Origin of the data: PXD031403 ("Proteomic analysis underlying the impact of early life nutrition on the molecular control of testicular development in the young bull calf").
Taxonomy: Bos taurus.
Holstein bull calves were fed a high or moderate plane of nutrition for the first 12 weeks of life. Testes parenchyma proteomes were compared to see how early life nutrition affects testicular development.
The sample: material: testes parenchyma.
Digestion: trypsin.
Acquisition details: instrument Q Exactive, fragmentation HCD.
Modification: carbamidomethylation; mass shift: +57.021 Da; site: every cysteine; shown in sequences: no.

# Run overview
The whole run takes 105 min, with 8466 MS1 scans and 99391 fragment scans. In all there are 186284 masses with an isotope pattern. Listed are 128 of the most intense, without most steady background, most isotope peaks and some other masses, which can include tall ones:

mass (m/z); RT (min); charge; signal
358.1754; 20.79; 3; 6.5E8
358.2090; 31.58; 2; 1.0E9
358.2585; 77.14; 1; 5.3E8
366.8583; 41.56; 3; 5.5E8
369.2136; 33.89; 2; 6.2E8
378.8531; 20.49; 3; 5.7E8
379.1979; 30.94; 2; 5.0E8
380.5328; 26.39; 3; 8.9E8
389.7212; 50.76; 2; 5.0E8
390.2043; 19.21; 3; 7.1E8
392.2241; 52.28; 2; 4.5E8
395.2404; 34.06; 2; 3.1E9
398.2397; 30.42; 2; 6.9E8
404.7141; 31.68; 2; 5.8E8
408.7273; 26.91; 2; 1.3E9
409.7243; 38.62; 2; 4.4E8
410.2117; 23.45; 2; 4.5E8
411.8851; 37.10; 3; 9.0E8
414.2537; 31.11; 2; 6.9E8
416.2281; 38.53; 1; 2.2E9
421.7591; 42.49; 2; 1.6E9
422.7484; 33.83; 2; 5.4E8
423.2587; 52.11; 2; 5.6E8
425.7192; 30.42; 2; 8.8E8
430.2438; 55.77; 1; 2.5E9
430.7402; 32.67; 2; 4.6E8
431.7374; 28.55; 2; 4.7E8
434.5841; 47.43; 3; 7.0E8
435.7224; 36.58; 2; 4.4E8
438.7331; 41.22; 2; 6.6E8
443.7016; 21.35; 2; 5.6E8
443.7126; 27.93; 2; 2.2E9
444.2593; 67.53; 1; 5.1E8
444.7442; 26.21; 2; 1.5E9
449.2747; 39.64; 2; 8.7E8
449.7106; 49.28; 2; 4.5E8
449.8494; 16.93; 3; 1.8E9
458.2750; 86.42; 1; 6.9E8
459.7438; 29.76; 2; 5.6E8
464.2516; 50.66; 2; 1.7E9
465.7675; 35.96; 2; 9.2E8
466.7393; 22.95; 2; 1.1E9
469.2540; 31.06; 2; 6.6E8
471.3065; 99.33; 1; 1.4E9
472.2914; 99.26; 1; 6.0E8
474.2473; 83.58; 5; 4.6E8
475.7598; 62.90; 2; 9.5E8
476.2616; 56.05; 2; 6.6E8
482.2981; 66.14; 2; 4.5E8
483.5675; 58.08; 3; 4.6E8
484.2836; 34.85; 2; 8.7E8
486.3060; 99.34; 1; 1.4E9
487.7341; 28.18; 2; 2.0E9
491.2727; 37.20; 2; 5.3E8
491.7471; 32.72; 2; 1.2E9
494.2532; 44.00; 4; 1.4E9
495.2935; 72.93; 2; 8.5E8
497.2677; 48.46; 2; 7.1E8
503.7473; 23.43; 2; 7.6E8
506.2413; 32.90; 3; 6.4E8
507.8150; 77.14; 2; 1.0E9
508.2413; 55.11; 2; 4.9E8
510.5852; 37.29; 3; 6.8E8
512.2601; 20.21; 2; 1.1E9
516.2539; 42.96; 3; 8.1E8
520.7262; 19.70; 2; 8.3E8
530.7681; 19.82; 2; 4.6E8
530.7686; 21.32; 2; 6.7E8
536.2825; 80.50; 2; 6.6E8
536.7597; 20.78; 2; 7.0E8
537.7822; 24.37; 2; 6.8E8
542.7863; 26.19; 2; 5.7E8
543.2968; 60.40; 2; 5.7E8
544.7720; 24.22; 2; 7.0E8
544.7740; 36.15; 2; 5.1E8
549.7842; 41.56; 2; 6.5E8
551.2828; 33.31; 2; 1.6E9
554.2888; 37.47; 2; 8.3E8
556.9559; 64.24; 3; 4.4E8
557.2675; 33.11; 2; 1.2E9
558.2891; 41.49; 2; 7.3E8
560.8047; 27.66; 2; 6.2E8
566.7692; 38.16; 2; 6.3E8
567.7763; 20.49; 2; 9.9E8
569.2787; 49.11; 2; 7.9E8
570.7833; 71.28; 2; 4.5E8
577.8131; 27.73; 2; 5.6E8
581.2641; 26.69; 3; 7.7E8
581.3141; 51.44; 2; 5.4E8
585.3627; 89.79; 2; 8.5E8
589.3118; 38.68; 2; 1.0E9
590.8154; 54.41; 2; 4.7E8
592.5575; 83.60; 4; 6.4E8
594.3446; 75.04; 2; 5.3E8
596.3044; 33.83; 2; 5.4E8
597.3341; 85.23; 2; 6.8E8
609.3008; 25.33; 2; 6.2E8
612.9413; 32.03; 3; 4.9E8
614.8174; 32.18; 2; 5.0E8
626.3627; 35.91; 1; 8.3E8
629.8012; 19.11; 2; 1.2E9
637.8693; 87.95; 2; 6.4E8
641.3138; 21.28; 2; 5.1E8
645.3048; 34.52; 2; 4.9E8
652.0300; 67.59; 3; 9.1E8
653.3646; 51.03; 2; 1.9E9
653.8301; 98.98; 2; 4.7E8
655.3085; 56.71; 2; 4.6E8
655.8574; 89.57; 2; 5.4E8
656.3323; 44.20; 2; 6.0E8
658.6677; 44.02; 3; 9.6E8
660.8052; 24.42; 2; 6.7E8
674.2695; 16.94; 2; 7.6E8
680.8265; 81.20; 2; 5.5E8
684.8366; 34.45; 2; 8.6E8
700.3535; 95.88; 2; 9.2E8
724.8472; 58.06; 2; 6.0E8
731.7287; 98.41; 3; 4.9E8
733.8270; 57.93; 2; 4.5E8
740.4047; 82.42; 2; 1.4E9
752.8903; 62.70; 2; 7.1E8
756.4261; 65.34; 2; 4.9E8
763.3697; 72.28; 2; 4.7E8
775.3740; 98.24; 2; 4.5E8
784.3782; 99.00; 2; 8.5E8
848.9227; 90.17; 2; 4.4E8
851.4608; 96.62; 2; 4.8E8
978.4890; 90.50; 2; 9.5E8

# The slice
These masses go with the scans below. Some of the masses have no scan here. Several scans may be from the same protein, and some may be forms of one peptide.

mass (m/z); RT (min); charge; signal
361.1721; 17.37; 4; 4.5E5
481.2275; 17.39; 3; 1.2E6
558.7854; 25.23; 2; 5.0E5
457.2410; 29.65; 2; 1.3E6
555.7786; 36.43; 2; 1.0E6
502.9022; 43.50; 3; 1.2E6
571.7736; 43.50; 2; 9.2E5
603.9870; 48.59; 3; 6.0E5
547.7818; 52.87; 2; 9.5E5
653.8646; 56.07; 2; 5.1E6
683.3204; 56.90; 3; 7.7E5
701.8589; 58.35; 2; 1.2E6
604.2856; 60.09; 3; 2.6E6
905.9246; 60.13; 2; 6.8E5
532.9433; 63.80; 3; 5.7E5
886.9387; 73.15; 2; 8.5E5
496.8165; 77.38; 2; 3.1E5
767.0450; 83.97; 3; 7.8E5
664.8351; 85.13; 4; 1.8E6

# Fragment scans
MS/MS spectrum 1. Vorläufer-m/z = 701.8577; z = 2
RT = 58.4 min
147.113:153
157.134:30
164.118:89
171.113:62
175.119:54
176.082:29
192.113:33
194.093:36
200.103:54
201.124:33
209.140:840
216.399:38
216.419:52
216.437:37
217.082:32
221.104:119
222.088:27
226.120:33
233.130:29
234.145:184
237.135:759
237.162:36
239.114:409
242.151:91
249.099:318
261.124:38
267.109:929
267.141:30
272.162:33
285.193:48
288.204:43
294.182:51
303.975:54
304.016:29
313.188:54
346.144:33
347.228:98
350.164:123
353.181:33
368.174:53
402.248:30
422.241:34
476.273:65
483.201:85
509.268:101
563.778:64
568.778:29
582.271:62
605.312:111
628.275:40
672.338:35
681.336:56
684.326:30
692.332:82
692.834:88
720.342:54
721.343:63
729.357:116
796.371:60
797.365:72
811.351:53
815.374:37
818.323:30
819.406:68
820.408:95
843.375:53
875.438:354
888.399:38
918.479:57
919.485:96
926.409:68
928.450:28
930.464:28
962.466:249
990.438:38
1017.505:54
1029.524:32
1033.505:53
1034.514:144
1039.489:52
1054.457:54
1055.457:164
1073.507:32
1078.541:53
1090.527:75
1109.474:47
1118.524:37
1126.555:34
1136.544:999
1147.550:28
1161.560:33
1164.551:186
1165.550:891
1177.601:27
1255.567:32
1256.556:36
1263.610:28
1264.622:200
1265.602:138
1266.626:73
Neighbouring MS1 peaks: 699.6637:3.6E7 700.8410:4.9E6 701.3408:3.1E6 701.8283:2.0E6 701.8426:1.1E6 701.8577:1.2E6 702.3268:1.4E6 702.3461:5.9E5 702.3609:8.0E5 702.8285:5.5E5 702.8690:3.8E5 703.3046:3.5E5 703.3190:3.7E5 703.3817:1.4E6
Top hit: LGAAQSPFNDLNR - probable, 90%
Source protein: Family with sequence similarity 241 member B (FAM241B, A0A3S5ZPV1)
Peak assignments: y1 (175.12), y3 (402.25), y7 (875.44), y8 (962.47), y9 (1090.53), y10 (1161.56), b2 (171.11), b3 (242.15), b4 (313.19), y9-NH3 (1073.51), a4 (285.19)
Likely interfering peptide: HVMDVVDEELSK/2 at m/z 700.84, with y1 (147.11), y2 (234.15), b2 (237.14), y3 (347.23), b3 (368.17), y4 (476.27), b4 (483.20), b5 (582.27), y5 (605.31), b6 (681.34), y6 (720.34), b7 (796.37), y7 (819.41), y8 (918.48), y9 (1033.51), b9 (1054.46), y10 (1164.55), y11 (1263.61)

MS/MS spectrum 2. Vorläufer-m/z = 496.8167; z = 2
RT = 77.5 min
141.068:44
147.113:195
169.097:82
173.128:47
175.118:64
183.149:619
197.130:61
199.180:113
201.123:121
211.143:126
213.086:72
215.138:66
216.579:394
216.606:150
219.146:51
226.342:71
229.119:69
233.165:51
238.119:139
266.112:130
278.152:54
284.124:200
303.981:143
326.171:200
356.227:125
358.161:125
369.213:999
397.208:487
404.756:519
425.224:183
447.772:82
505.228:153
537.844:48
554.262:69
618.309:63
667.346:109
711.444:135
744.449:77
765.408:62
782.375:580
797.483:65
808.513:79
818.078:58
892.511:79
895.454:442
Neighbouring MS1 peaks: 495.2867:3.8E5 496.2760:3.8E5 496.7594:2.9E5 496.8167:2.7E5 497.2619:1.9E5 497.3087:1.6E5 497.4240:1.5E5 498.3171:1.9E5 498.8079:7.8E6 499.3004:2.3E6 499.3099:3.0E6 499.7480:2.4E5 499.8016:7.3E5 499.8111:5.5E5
Top hit: no peptide assigned

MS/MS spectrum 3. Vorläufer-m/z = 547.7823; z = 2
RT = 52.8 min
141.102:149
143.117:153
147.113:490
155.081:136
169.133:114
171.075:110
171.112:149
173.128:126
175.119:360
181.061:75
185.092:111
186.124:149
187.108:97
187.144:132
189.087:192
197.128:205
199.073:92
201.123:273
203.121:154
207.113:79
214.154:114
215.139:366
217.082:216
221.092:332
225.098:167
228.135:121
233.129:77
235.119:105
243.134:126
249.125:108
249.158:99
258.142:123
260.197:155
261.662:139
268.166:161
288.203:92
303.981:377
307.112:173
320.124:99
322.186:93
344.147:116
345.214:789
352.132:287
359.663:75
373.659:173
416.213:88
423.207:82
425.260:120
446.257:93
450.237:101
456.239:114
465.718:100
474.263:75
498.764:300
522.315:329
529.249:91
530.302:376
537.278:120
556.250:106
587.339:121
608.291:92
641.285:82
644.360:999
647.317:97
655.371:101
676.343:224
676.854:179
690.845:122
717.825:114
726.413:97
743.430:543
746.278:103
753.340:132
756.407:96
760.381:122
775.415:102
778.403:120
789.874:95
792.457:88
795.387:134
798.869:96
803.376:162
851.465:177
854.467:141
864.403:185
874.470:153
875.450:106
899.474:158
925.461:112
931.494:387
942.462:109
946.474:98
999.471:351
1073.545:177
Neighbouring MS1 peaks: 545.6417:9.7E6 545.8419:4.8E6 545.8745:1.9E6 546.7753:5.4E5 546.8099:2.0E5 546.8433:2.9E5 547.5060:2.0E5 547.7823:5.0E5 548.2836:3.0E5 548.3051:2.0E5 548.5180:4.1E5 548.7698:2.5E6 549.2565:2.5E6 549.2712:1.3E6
Top hit: YGMVGLEPTK - secure, 99%
Source protein: SPRY domain-containing protein 4 (SPRYD4, A0AAA9TJJ2)
Peak assignments: y1 (147.11), y3 (345.21), y5 (587.34), y6 (644.36), y7 (743.43), y8 (874.47), y9 (931.49), b2 (221.09), b3 (352.13), y4-H2O (456.24)

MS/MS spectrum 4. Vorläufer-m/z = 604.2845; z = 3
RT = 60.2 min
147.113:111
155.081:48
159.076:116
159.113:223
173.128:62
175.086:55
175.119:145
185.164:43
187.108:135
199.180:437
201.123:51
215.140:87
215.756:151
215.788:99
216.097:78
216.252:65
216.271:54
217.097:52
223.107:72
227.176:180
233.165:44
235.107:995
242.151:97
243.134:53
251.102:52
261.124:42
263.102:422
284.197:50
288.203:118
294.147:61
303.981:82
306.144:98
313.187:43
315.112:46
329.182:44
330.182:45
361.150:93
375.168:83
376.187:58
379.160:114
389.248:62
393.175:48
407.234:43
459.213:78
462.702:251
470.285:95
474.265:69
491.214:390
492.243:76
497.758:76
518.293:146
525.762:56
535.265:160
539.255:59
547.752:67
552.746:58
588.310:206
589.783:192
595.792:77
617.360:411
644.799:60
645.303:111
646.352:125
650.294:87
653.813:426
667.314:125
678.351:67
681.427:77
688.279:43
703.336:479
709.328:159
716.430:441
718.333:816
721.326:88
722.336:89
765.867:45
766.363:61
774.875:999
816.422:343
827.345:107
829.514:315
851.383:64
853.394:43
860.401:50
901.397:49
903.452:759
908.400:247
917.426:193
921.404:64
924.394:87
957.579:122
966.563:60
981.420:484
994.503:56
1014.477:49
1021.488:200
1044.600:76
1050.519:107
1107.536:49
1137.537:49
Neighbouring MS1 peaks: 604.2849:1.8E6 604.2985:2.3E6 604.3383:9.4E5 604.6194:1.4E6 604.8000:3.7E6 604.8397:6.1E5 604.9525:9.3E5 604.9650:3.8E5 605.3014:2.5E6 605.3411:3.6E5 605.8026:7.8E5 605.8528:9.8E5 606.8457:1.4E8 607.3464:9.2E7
Top hit: DFLEQTRAEADTVCR - secure, 99%
Source protein: BoLa class II histocompatibility antigen, DQB*0101 beta chain (BoLA-DQB, Q9TVC8)
Peak assignments: y1 (175.12), y4 (535.27), y5 (650.29), y6 (721.33), y8 (921.40), y9++ (539.26), y10++ (589.78), y11++ (653.81), y12++ (718.33), y13++ (774.88), b2 (263.10), b3 (376.19), y11-NH3++ (645.30), y12-H2O++ (709.33), y13-H2O++ (765.87), y13-NH3++ (766.36), a2 (235.11)
Likely interfering peptide: YSQLVVETIR/2 at m/z 604.34, with b2 (251.10), y2 (288.20), b3 (379.16), y3 (389.25), b4 (492.24), y4 (518.29), y5 (617.36), y6 (716.43), y7 (829.51), y8 (957.58), y9 (1044.60)

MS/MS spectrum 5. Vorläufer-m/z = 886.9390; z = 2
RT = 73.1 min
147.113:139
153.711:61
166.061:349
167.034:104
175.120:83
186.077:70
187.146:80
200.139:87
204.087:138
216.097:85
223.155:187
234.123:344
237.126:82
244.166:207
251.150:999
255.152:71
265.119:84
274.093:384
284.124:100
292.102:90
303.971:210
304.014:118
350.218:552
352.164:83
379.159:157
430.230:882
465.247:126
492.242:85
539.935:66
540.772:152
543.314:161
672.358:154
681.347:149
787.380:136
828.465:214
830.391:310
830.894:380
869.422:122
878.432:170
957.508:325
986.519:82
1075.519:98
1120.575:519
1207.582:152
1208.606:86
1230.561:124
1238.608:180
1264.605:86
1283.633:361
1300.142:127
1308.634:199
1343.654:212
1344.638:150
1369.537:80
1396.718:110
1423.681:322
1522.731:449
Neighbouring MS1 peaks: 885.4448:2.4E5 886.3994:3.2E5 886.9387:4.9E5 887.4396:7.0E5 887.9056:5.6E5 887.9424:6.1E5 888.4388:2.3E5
Top hit: IHVDTSSFVDELPGEK - secure, 99%
Source protein: R3H domain and coiled-coil containing 1 (R3HCC1, F1MFT2)
Peak assignments: y1 (147.11), y4 (430.23), y5 (543.31), y6 (672.36), y7 (787.38), y11 (1207.58), y12 (1308.63), y14 (1522.73), y15++ (830.39), b2 (251.15), b3 (350.22), b4 (465.25), b11 (1230.56), b12 (1343.65), b8-H2O (869.42), a2 (223.16), precursor-NH3++ (878.43), internal-PGE (284.12), internal-HVD (352.16), y15++ iso1 (830.89)

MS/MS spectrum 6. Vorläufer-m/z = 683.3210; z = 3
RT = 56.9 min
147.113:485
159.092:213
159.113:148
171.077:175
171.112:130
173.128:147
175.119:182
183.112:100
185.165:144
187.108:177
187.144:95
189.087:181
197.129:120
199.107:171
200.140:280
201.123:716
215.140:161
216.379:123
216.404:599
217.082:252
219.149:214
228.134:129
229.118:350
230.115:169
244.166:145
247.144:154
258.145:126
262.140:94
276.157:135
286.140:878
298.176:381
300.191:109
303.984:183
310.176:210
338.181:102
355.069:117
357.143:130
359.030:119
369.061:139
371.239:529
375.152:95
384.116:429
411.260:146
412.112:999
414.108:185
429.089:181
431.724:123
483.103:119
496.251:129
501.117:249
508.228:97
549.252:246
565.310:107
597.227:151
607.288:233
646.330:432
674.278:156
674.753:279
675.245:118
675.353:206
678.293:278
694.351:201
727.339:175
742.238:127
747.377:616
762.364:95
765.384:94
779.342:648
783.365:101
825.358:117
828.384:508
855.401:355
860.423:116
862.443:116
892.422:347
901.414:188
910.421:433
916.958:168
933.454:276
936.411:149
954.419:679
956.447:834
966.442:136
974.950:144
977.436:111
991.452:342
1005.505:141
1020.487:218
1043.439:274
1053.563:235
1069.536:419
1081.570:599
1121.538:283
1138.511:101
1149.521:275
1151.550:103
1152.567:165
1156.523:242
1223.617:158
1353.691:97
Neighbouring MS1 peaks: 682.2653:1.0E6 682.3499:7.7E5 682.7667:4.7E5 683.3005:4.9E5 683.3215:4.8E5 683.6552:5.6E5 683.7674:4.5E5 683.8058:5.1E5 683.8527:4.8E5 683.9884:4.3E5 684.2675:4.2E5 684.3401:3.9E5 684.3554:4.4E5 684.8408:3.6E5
Top hit: VEGTDGHEAFLLTEGSEEK - secure, 99%
Source protein: Mitofusin 2 (MFN2, A0AAF6DM48)
Peak assignments: y1 (147.11), y2 (276.16), y5 (549.25), y6 (678.29), y7 (779.34), y8 (892.42), y9 (1005.51), y11 (1223.62), y17++ (910.42), y17+++ (607.29), y18++ (974.95), b2 (229.12), b3 (286.14), b10 (1043.44), b11 (1156.52), y17-H2O++ (901.41), b11-H2O (1138.51), a2 (201.12), a3 (258.15), internal-TEGS (375.15)

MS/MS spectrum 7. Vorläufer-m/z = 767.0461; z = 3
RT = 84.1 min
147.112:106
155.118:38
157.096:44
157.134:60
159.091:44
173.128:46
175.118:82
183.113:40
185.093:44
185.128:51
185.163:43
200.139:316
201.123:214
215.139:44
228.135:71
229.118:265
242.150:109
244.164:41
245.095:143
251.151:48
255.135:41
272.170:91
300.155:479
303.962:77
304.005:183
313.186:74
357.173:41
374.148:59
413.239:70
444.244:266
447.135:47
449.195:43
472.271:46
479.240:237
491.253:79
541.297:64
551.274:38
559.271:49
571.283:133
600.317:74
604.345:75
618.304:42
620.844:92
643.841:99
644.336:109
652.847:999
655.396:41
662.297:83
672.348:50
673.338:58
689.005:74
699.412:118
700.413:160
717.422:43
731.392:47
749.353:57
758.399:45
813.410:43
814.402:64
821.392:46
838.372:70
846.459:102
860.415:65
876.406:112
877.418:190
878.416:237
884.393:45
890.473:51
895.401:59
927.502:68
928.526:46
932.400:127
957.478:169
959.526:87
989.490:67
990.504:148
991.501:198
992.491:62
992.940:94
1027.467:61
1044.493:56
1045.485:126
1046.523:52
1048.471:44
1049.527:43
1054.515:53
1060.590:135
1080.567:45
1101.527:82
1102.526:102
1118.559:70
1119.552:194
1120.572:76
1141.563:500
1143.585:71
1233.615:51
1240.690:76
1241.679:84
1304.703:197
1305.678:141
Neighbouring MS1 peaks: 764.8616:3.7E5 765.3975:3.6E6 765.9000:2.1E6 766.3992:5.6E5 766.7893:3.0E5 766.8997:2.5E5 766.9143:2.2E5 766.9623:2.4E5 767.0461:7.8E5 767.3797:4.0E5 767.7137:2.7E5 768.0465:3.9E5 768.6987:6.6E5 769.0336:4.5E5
Top hit: VEGSSQESAGLIPSPELQEWR - secure, 99%
Source protein: 55 kDa erythrocyte membrane protein (MPP1, Q17QN6)
Peak assignments: y1 (175.12), y4 (618.30), y5 (731.39), y6 (860.42), y7 (957.48), y7++ (479.24), y8 (1044.49), y9 (1141.56), y9++ (571.28), b2 (229.12), b10 (932.40), b11 (1045.49), b11-H2O (1027.47), a2 (201.12), internal-AGL (242.15), immonium W (159.09)

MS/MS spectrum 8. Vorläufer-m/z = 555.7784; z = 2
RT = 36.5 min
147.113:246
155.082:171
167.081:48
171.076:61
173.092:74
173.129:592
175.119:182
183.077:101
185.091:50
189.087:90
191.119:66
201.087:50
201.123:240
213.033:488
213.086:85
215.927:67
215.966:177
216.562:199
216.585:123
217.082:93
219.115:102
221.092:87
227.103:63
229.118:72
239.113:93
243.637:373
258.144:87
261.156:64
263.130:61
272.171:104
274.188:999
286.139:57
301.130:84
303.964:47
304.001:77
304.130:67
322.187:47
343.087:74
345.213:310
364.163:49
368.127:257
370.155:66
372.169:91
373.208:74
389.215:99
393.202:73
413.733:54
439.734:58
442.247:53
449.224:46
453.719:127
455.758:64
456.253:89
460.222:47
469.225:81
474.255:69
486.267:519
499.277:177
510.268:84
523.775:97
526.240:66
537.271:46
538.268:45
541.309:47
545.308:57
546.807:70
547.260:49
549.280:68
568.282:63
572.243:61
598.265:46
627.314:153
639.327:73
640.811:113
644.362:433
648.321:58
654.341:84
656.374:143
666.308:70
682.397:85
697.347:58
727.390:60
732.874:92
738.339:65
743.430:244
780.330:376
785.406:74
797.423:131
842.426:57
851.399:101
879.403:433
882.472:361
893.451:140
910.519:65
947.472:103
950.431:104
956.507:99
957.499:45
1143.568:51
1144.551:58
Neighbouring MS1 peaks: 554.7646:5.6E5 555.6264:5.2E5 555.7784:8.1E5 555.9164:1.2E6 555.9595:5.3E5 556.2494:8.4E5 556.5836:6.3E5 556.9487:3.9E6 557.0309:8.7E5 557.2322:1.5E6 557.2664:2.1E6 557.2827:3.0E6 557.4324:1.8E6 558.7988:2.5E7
Relative to scan 3, this peptide measures about 15.99 Da heavier. The peaks in common include that scan's b2, y1, y3, y6 and y7. Moved by the same mass: that scan's b3 to 368.13.
Top hit: YGM(+15.99)VGLEPTK - probable, 90%
Source protein: SPRY domain-containing protein 4 (SPRYD4, A0AAA9TJJ2)
Peak assignments: y1 (147.11), y3 (345.21), y4 (474.26), y6 (644.36), y7 (743.43), b2 (221.09), b3 (368.13), b3-CH4SO (304.13), b5-CH4SO (460.22), precursor-NH3++ (547.26)

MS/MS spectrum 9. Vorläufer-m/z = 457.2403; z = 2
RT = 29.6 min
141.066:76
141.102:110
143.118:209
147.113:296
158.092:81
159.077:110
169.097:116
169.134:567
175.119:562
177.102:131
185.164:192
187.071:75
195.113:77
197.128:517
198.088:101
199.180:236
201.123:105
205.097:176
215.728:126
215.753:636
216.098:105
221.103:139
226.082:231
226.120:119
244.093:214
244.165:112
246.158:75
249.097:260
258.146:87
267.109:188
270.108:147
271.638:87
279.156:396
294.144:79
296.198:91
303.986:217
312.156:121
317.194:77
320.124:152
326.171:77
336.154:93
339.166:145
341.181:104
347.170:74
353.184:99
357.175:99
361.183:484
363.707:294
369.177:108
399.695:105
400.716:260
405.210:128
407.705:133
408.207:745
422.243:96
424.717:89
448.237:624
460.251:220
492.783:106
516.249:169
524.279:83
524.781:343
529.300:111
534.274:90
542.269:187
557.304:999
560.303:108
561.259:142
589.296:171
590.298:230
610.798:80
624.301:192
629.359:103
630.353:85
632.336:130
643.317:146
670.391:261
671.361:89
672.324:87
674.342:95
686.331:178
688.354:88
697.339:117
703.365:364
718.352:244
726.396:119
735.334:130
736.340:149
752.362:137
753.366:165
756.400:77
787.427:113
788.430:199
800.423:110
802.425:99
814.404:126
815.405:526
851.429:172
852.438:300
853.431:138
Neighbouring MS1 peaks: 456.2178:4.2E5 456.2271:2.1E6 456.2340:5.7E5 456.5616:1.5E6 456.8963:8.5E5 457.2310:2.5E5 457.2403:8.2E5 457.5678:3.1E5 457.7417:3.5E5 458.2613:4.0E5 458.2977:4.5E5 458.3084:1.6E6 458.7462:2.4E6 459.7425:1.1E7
Top hit: QDLPVGER - probable, 95%
Source protein: Synergin gamma (SYNRG, F1MI41)
Peak assignments: y1 (175.12), y3 (361.18), y4 (460.25), y5 (557.30), y5++ (279.16), y6 (670.39), b2 (244.09), b3 (357.18), y1-NH3 (158.09), b2-H2O (226.08), b3-H2O (339.17), a2 (216.10), precursor-H2O++ (448.24), internal-DLP (326.17)

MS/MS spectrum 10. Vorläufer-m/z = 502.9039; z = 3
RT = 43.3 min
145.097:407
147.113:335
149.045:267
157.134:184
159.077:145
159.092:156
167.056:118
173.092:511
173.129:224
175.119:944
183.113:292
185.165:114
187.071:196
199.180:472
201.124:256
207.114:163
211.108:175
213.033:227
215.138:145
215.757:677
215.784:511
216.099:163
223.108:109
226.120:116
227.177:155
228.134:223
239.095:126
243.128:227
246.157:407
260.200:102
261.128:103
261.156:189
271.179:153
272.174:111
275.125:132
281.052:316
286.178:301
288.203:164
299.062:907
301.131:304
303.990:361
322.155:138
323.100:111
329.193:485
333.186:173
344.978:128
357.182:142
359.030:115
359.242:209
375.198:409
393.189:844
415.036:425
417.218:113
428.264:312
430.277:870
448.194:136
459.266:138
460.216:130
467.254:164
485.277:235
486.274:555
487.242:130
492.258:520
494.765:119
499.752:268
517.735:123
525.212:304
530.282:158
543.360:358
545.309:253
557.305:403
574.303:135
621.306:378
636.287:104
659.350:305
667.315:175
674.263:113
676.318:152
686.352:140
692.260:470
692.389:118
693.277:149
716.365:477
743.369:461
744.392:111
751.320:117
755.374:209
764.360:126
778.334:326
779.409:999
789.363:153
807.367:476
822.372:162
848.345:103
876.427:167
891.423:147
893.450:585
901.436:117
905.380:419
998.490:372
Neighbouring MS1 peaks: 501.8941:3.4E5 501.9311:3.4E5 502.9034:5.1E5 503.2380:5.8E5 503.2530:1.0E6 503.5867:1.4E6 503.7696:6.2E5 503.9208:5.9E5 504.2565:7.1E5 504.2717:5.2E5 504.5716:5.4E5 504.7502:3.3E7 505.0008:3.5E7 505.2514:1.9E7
Top hit: YHFEDVGGVQEAR - secure, 99%
Source protein: Ran guanine nucleotide release factor (RANGRF, Q32PE2)
Peak assignments: y1 (175.12), y2 (246.16), y3 (375.20), y6 (659.35), y7 (716.37), b2 (301.13), b3 (448.19), b5 (692.26), b7 (848.35), b8 (905.38), y3-H2O (357.18), y4-H2O++ (243.13), b5-H2O (674.26)

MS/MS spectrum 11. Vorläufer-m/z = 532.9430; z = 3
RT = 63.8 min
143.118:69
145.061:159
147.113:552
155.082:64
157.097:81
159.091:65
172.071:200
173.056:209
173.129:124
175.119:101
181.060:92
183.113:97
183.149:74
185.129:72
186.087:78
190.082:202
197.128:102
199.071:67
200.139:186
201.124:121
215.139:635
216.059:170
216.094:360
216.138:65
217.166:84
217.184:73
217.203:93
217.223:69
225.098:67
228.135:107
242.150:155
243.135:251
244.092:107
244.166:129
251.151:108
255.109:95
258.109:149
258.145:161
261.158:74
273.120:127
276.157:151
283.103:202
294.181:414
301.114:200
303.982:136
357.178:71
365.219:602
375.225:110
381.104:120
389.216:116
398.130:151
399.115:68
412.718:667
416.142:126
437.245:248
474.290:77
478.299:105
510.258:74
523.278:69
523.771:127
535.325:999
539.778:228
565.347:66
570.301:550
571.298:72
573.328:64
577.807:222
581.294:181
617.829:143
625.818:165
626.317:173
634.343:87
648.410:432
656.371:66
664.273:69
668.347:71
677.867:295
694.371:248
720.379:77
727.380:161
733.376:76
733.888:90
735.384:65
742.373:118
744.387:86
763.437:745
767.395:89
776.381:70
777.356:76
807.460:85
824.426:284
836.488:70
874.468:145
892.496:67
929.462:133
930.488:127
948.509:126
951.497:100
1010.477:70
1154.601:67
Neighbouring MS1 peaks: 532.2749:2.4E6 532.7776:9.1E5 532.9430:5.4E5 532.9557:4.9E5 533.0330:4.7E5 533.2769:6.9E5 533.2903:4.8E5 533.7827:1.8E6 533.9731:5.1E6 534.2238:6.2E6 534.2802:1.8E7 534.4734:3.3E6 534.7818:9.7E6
Top hit: SQLEPLSSHSGLWR - probable, 90%
Source protein: Transmembrane protein 114 (TMEM114, E1B9W1)
Peak assignments: y1 (175.12), y3 (474.29), y8 (929.46), y10++ (570.30), b2 (216.09), y7-H2O++ (412.72), y11-H2O++ (625.82), y11-NH3++ (626.32), b2-NH3 (199.07), b8-H2O (824.43), immonium W (159.09)
Likely interfering peptide: GAEILADTFK/2 at m/z 532.79, with y1 (147.11), b3 (258.11), y2 (294.18), y4 (510.26), y5 (581.29), y7 (807.46)

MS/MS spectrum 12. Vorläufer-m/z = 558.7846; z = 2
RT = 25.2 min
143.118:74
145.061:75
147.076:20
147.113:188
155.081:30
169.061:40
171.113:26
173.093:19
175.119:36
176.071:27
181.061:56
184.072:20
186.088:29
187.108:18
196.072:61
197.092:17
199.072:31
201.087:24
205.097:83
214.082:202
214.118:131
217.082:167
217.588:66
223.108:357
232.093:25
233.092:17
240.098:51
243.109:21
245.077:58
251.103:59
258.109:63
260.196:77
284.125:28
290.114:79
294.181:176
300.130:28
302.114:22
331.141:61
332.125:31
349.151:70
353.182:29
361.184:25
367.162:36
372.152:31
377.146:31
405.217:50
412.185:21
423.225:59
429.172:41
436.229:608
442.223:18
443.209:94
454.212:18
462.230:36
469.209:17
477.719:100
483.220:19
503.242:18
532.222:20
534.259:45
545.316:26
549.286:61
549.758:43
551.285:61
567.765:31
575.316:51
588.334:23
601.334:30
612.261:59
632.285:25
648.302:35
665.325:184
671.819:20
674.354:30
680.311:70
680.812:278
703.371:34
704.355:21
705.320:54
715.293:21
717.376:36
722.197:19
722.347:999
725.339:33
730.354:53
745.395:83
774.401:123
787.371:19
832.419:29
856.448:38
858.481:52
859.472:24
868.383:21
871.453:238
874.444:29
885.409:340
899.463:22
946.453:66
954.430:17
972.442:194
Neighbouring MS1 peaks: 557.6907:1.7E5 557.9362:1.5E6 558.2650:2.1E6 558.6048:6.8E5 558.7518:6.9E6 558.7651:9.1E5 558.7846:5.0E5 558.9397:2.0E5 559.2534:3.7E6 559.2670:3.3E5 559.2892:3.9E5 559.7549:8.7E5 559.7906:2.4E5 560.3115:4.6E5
Top hit: AVNEQLTGER - probable, 90%
Source protein: Centrosomal protein 131 (CEP131, A0A3Q1M407)
Peak assignments: y1 (175.12), y3 (361.18), y4 (462.23), y5 (575.32), y6 (703.37), y7 (832.42), y8 (946.45), b2 (171.11), a2 (143.12)
Likely interfering peptide: DEPGEQAELK/2 at m/z 558.26, with y1 (147.11), b2 (245.08), y2 (260.20), y5 (588.33), y6 (717.38), y7 (774.40), y8 (871.45)

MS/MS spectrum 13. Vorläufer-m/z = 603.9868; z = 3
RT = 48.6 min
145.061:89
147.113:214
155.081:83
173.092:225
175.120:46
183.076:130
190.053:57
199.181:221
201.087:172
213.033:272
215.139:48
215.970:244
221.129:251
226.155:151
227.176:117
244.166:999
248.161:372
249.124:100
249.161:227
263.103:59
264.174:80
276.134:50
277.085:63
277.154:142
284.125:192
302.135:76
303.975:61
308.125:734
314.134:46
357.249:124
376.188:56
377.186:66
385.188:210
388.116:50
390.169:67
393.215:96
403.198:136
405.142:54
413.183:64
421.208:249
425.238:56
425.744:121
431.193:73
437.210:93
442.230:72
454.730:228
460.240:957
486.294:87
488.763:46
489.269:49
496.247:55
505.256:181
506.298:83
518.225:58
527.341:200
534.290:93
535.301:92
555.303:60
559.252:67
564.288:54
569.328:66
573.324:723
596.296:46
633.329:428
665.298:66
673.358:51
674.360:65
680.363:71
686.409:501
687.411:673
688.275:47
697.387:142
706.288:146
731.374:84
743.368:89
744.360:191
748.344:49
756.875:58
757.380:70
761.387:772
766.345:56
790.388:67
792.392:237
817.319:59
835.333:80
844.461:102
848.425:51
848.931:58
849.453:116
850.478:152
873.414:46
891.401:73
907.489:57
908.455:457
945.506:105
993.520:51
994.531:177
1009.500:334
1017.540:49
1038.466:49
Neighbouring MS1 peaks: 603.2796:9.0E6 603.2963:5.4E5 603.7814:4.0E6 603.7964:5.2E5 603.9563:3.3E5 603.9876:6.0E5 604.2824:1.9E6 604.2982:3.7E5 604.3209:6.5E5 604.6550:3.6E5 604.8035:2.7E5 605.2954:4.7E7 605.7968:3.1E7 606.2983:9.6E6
Top hit: ILANGEIVQDDDPRVR - uncertain, 55%
Source protein: Family with sequence similarity 241 member B (FAM241B, A0A3S5ZPV1), if the peptide is right
Peak assignments: y1 (175.12), y4 (527.34), y4++ (264.17), y13++ (756.88), y14++ (792.39), y15++ (848.93), b2 (227.18), a2 (199.18), y13++ iso1 (757.38)

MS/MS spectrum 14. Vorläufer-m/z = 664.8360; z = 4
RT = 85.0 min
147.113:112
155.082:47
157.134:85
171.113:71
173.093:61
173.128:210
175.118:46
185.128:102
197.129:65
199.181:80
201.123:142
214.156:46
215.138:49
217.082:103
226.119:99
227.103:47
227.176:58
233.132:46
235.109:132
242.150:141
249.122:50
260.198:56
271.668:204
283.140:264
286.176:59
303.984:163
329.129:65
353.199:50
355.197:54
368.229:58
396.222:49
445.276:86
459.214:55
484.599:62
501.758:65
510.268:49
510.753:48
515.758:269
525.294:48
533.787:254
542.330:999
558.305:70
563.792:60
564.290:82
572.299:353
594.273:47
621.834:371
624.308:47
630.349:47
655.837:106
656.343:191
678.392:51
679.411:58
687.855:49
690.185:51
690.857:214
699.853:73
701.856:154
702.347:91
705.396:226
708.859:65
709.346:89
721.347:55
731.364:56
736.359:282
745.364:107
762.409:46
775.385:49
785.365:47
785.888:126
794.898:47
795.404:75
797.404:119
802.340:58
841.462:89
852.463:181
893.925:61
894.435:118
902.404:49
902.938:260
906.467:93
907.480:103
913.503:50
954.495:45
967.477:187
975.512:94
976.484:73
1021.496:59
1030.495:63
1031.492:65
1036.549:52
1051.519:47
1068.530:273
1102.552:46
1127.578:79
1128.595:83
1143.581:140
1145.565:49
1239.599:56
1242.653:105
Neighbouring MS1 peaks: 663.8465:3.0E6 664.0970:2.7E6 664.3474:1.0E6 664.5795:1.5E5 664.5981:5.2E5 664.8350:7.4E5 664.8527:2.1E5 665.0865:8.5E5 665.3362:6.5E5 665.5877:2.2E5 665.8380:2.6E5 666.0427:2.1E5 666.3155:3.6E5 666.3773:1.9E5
Top hit: TEALNHHNLLVCSVTDFYPGQIK - secure, 98%
Source protein: BoLa class II histocompatibility antigen, DQB*0101 beta chain (BoLA-DQB, Q9TVC8)
Peak assignments: y1 (147.11), y2 (260.20), y4 (445.28), y5 (542.33), y5++ (271.67), y6 (705.40), y6++ (353.20), y7 (852.46), y8 (967.48), y9 (1068.53), b8++ (459.21), b9 (1030.50), b9++ (515.76), b10 (1143.58), b10++ (572.30), b11 (1242.65), b11++ (621.83), b12++ (701.86), b13++ (745.36), b14++ (794.90), b16++ (902.94), b17++ (976.48), y5-NH3 (525.29), y9-NH3 (1051.52), b7-H2O (785.37), b10-NH3++ (563.79), b13-H2O++ (736.36), b14-H2O++ (785.89), b16-H2O++ (893.93), b16-NH3++ (894.44), internal-PG (155.08), internal-AL-CO (157.13), internal-VT-CO (173.13), internal-AL (185.13), internal-LL-CO (199.18), internal-VT (201.12), internal-QI-CO (214.16), internal-TD (217.08), internal-LL (227.18), internal-QI (242.15), internal-PGQ (283.14), internal-PGQI (396.22), b10-NH3++ iso1 (564.29), b14++ iso1 (795.40), b9 iso1 (1031.49)

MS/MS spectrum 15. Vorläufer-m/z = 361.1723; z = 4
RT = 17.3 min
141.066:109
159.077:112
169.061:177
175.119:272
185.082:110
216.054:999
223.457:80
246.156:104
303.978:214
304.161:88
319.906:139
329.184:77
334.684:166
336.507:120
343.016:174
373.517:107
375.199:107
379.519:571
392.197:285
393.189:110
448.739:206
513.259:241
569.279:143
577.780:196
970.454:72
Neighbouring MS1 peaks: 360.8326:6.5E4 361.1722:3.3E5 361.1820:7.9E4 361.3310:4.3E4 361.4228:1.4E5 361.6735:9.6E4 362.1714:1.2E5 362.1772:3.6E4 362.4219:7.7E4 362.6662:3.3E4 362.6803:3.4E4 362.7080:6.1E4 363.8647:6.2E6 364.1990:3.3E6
Top hit: EGTEEIDRHAER - secure, 99%
Source protein: Pre-mRNA-splicing factor 38B (PRPF38B, G3N166)
Peak assignments: y1 (175.12), y2 (304.16), y3 (375.20), y5++ (334.68), y5+++ (223.46), y6++ (392.20), y7++ (448.74), y8++ (513.26), y9++ (577.78), b2-H2O (169.06), a2 (159.08)

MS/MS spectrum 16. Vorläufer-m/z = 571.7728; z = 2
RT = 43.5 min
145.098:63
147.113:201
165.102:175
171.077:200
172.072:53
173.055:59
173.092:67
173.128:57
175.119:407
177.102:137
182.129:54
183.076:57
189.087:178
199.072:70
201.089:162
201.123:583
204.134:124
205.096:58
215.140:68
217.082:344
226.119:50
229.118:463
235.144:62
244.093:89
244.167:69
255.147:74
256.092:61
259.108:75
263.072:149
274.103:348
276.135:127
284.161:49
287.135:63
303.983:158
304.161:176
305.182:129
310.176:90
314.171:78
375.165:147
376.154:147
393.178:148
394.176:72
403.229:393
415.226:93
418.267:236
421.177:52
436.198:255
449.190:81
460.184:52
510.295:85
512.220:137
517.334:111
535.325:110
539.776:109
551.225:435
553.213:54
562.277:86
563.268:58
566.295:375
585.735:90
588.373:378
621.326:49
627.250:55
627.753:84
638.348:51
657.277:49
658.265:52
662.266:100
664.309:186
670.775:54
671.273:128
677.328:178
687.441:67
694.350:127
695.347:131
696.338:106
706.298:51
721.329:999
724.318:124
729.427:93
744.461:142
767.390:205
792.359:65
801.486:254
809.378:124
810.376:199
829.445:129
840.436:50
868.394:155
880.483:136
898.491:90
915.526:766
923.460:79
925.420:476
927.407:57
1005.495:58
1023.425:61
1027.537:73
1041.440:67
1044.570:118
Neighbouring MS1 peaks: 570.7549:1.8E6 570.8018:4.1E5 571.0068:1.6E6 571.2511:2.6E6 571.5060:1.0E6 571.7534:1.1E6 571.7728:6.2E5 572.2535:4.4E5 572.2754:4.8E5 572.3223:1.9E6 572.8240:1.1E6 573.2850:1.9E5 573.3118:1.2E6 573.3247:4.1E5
Top hit: M(+15.99)DIEQSLYK - probable, 90%
Source protein: SWI/SNF related, matrix associated, actin dependent regulator of chromatin, subfamily a, member 1 (SMARCA1, A0AAA9T5D6)
Peak assignments: y1 (147.11), y2 (310.18), y4 (510.30), y5 (638.35), y6 (767.39), y7 (880.48), b2 (263.07), b3 (376.15), y5-NH3 (621.33), b2-CH4SO (199.07), precursor-CH4SO++ (539.78), precursor-NH3++ (563.27)
Likely interfering peptide: VENGGVAVLTGK/2 at m/z 572.32, with y2 (204.13), b2 (229.12), y3 (305.18), y4 (418.27), y5 (517.33), y6 (588.37), y7 (687.44), y8 (744.46), y9 (801.49), y10 (915.53), y11 (1044.57)

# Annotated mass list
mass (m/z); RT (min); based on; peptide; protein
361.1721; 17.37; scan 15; EGTEEIDRHAER; PRPF38B
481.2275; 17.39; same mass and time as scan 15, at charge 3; EGTEEIDRHAER; PRPF38B
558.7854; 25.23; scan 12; AVNEQLTGER; CEP131
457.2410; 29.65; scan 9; QDLPVGER; SYNRG
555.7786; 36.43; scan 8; YGM(+15.99)VGLEPTK; SPRYD4
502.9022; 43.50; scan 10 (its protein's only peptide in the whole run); YHFEDVGGVQEAR; RANGRF (rests on one peptide)
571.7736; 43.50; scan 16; M(+15.99)DIEQSLYK; SMARCA1
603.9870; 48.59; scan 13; ILANGEIVQDDDPRVR (uncertain); FAM241B, if the peptide is right
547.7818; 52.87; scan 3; YGMVGLEPTK; SPRYD4
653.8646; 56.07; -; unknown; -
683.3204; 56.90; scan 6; VEGTDGHEAFLLTEGSEEK; MFN2
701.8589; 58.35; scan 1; LGAAQSPFNDLNR; FAM241B
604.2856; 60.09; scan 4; DFLEQTRAEADTVCR; BoLA-DQB
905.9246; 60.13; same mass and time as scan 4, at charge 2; DFLEQTRAEADTVCR; BoLA-DQB
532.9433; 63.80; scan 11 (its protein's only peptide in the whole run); SQLEPLSSHSGLWR; TMEM114 (rests on one peptide)
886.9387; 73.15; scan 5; IHVDTSSFVDELPGEK; R3HCC1
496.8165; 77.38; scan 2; unknown; -
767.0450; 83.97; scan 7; VEGSSQESAGLIPSPELQEWR; MPP1
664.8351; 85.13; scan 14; TEALNHHNLLVCSVTDFYPGQIK; BoLA-DQB

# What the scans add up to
- Scans 4 and 14: 2 peptides of BoLa class II histocompatibility antigen, DQB*0101 beta chain (BoLA-DQB, Q9TVC8). These scans cover residues 98-112 and 138-160 of its 261 residues.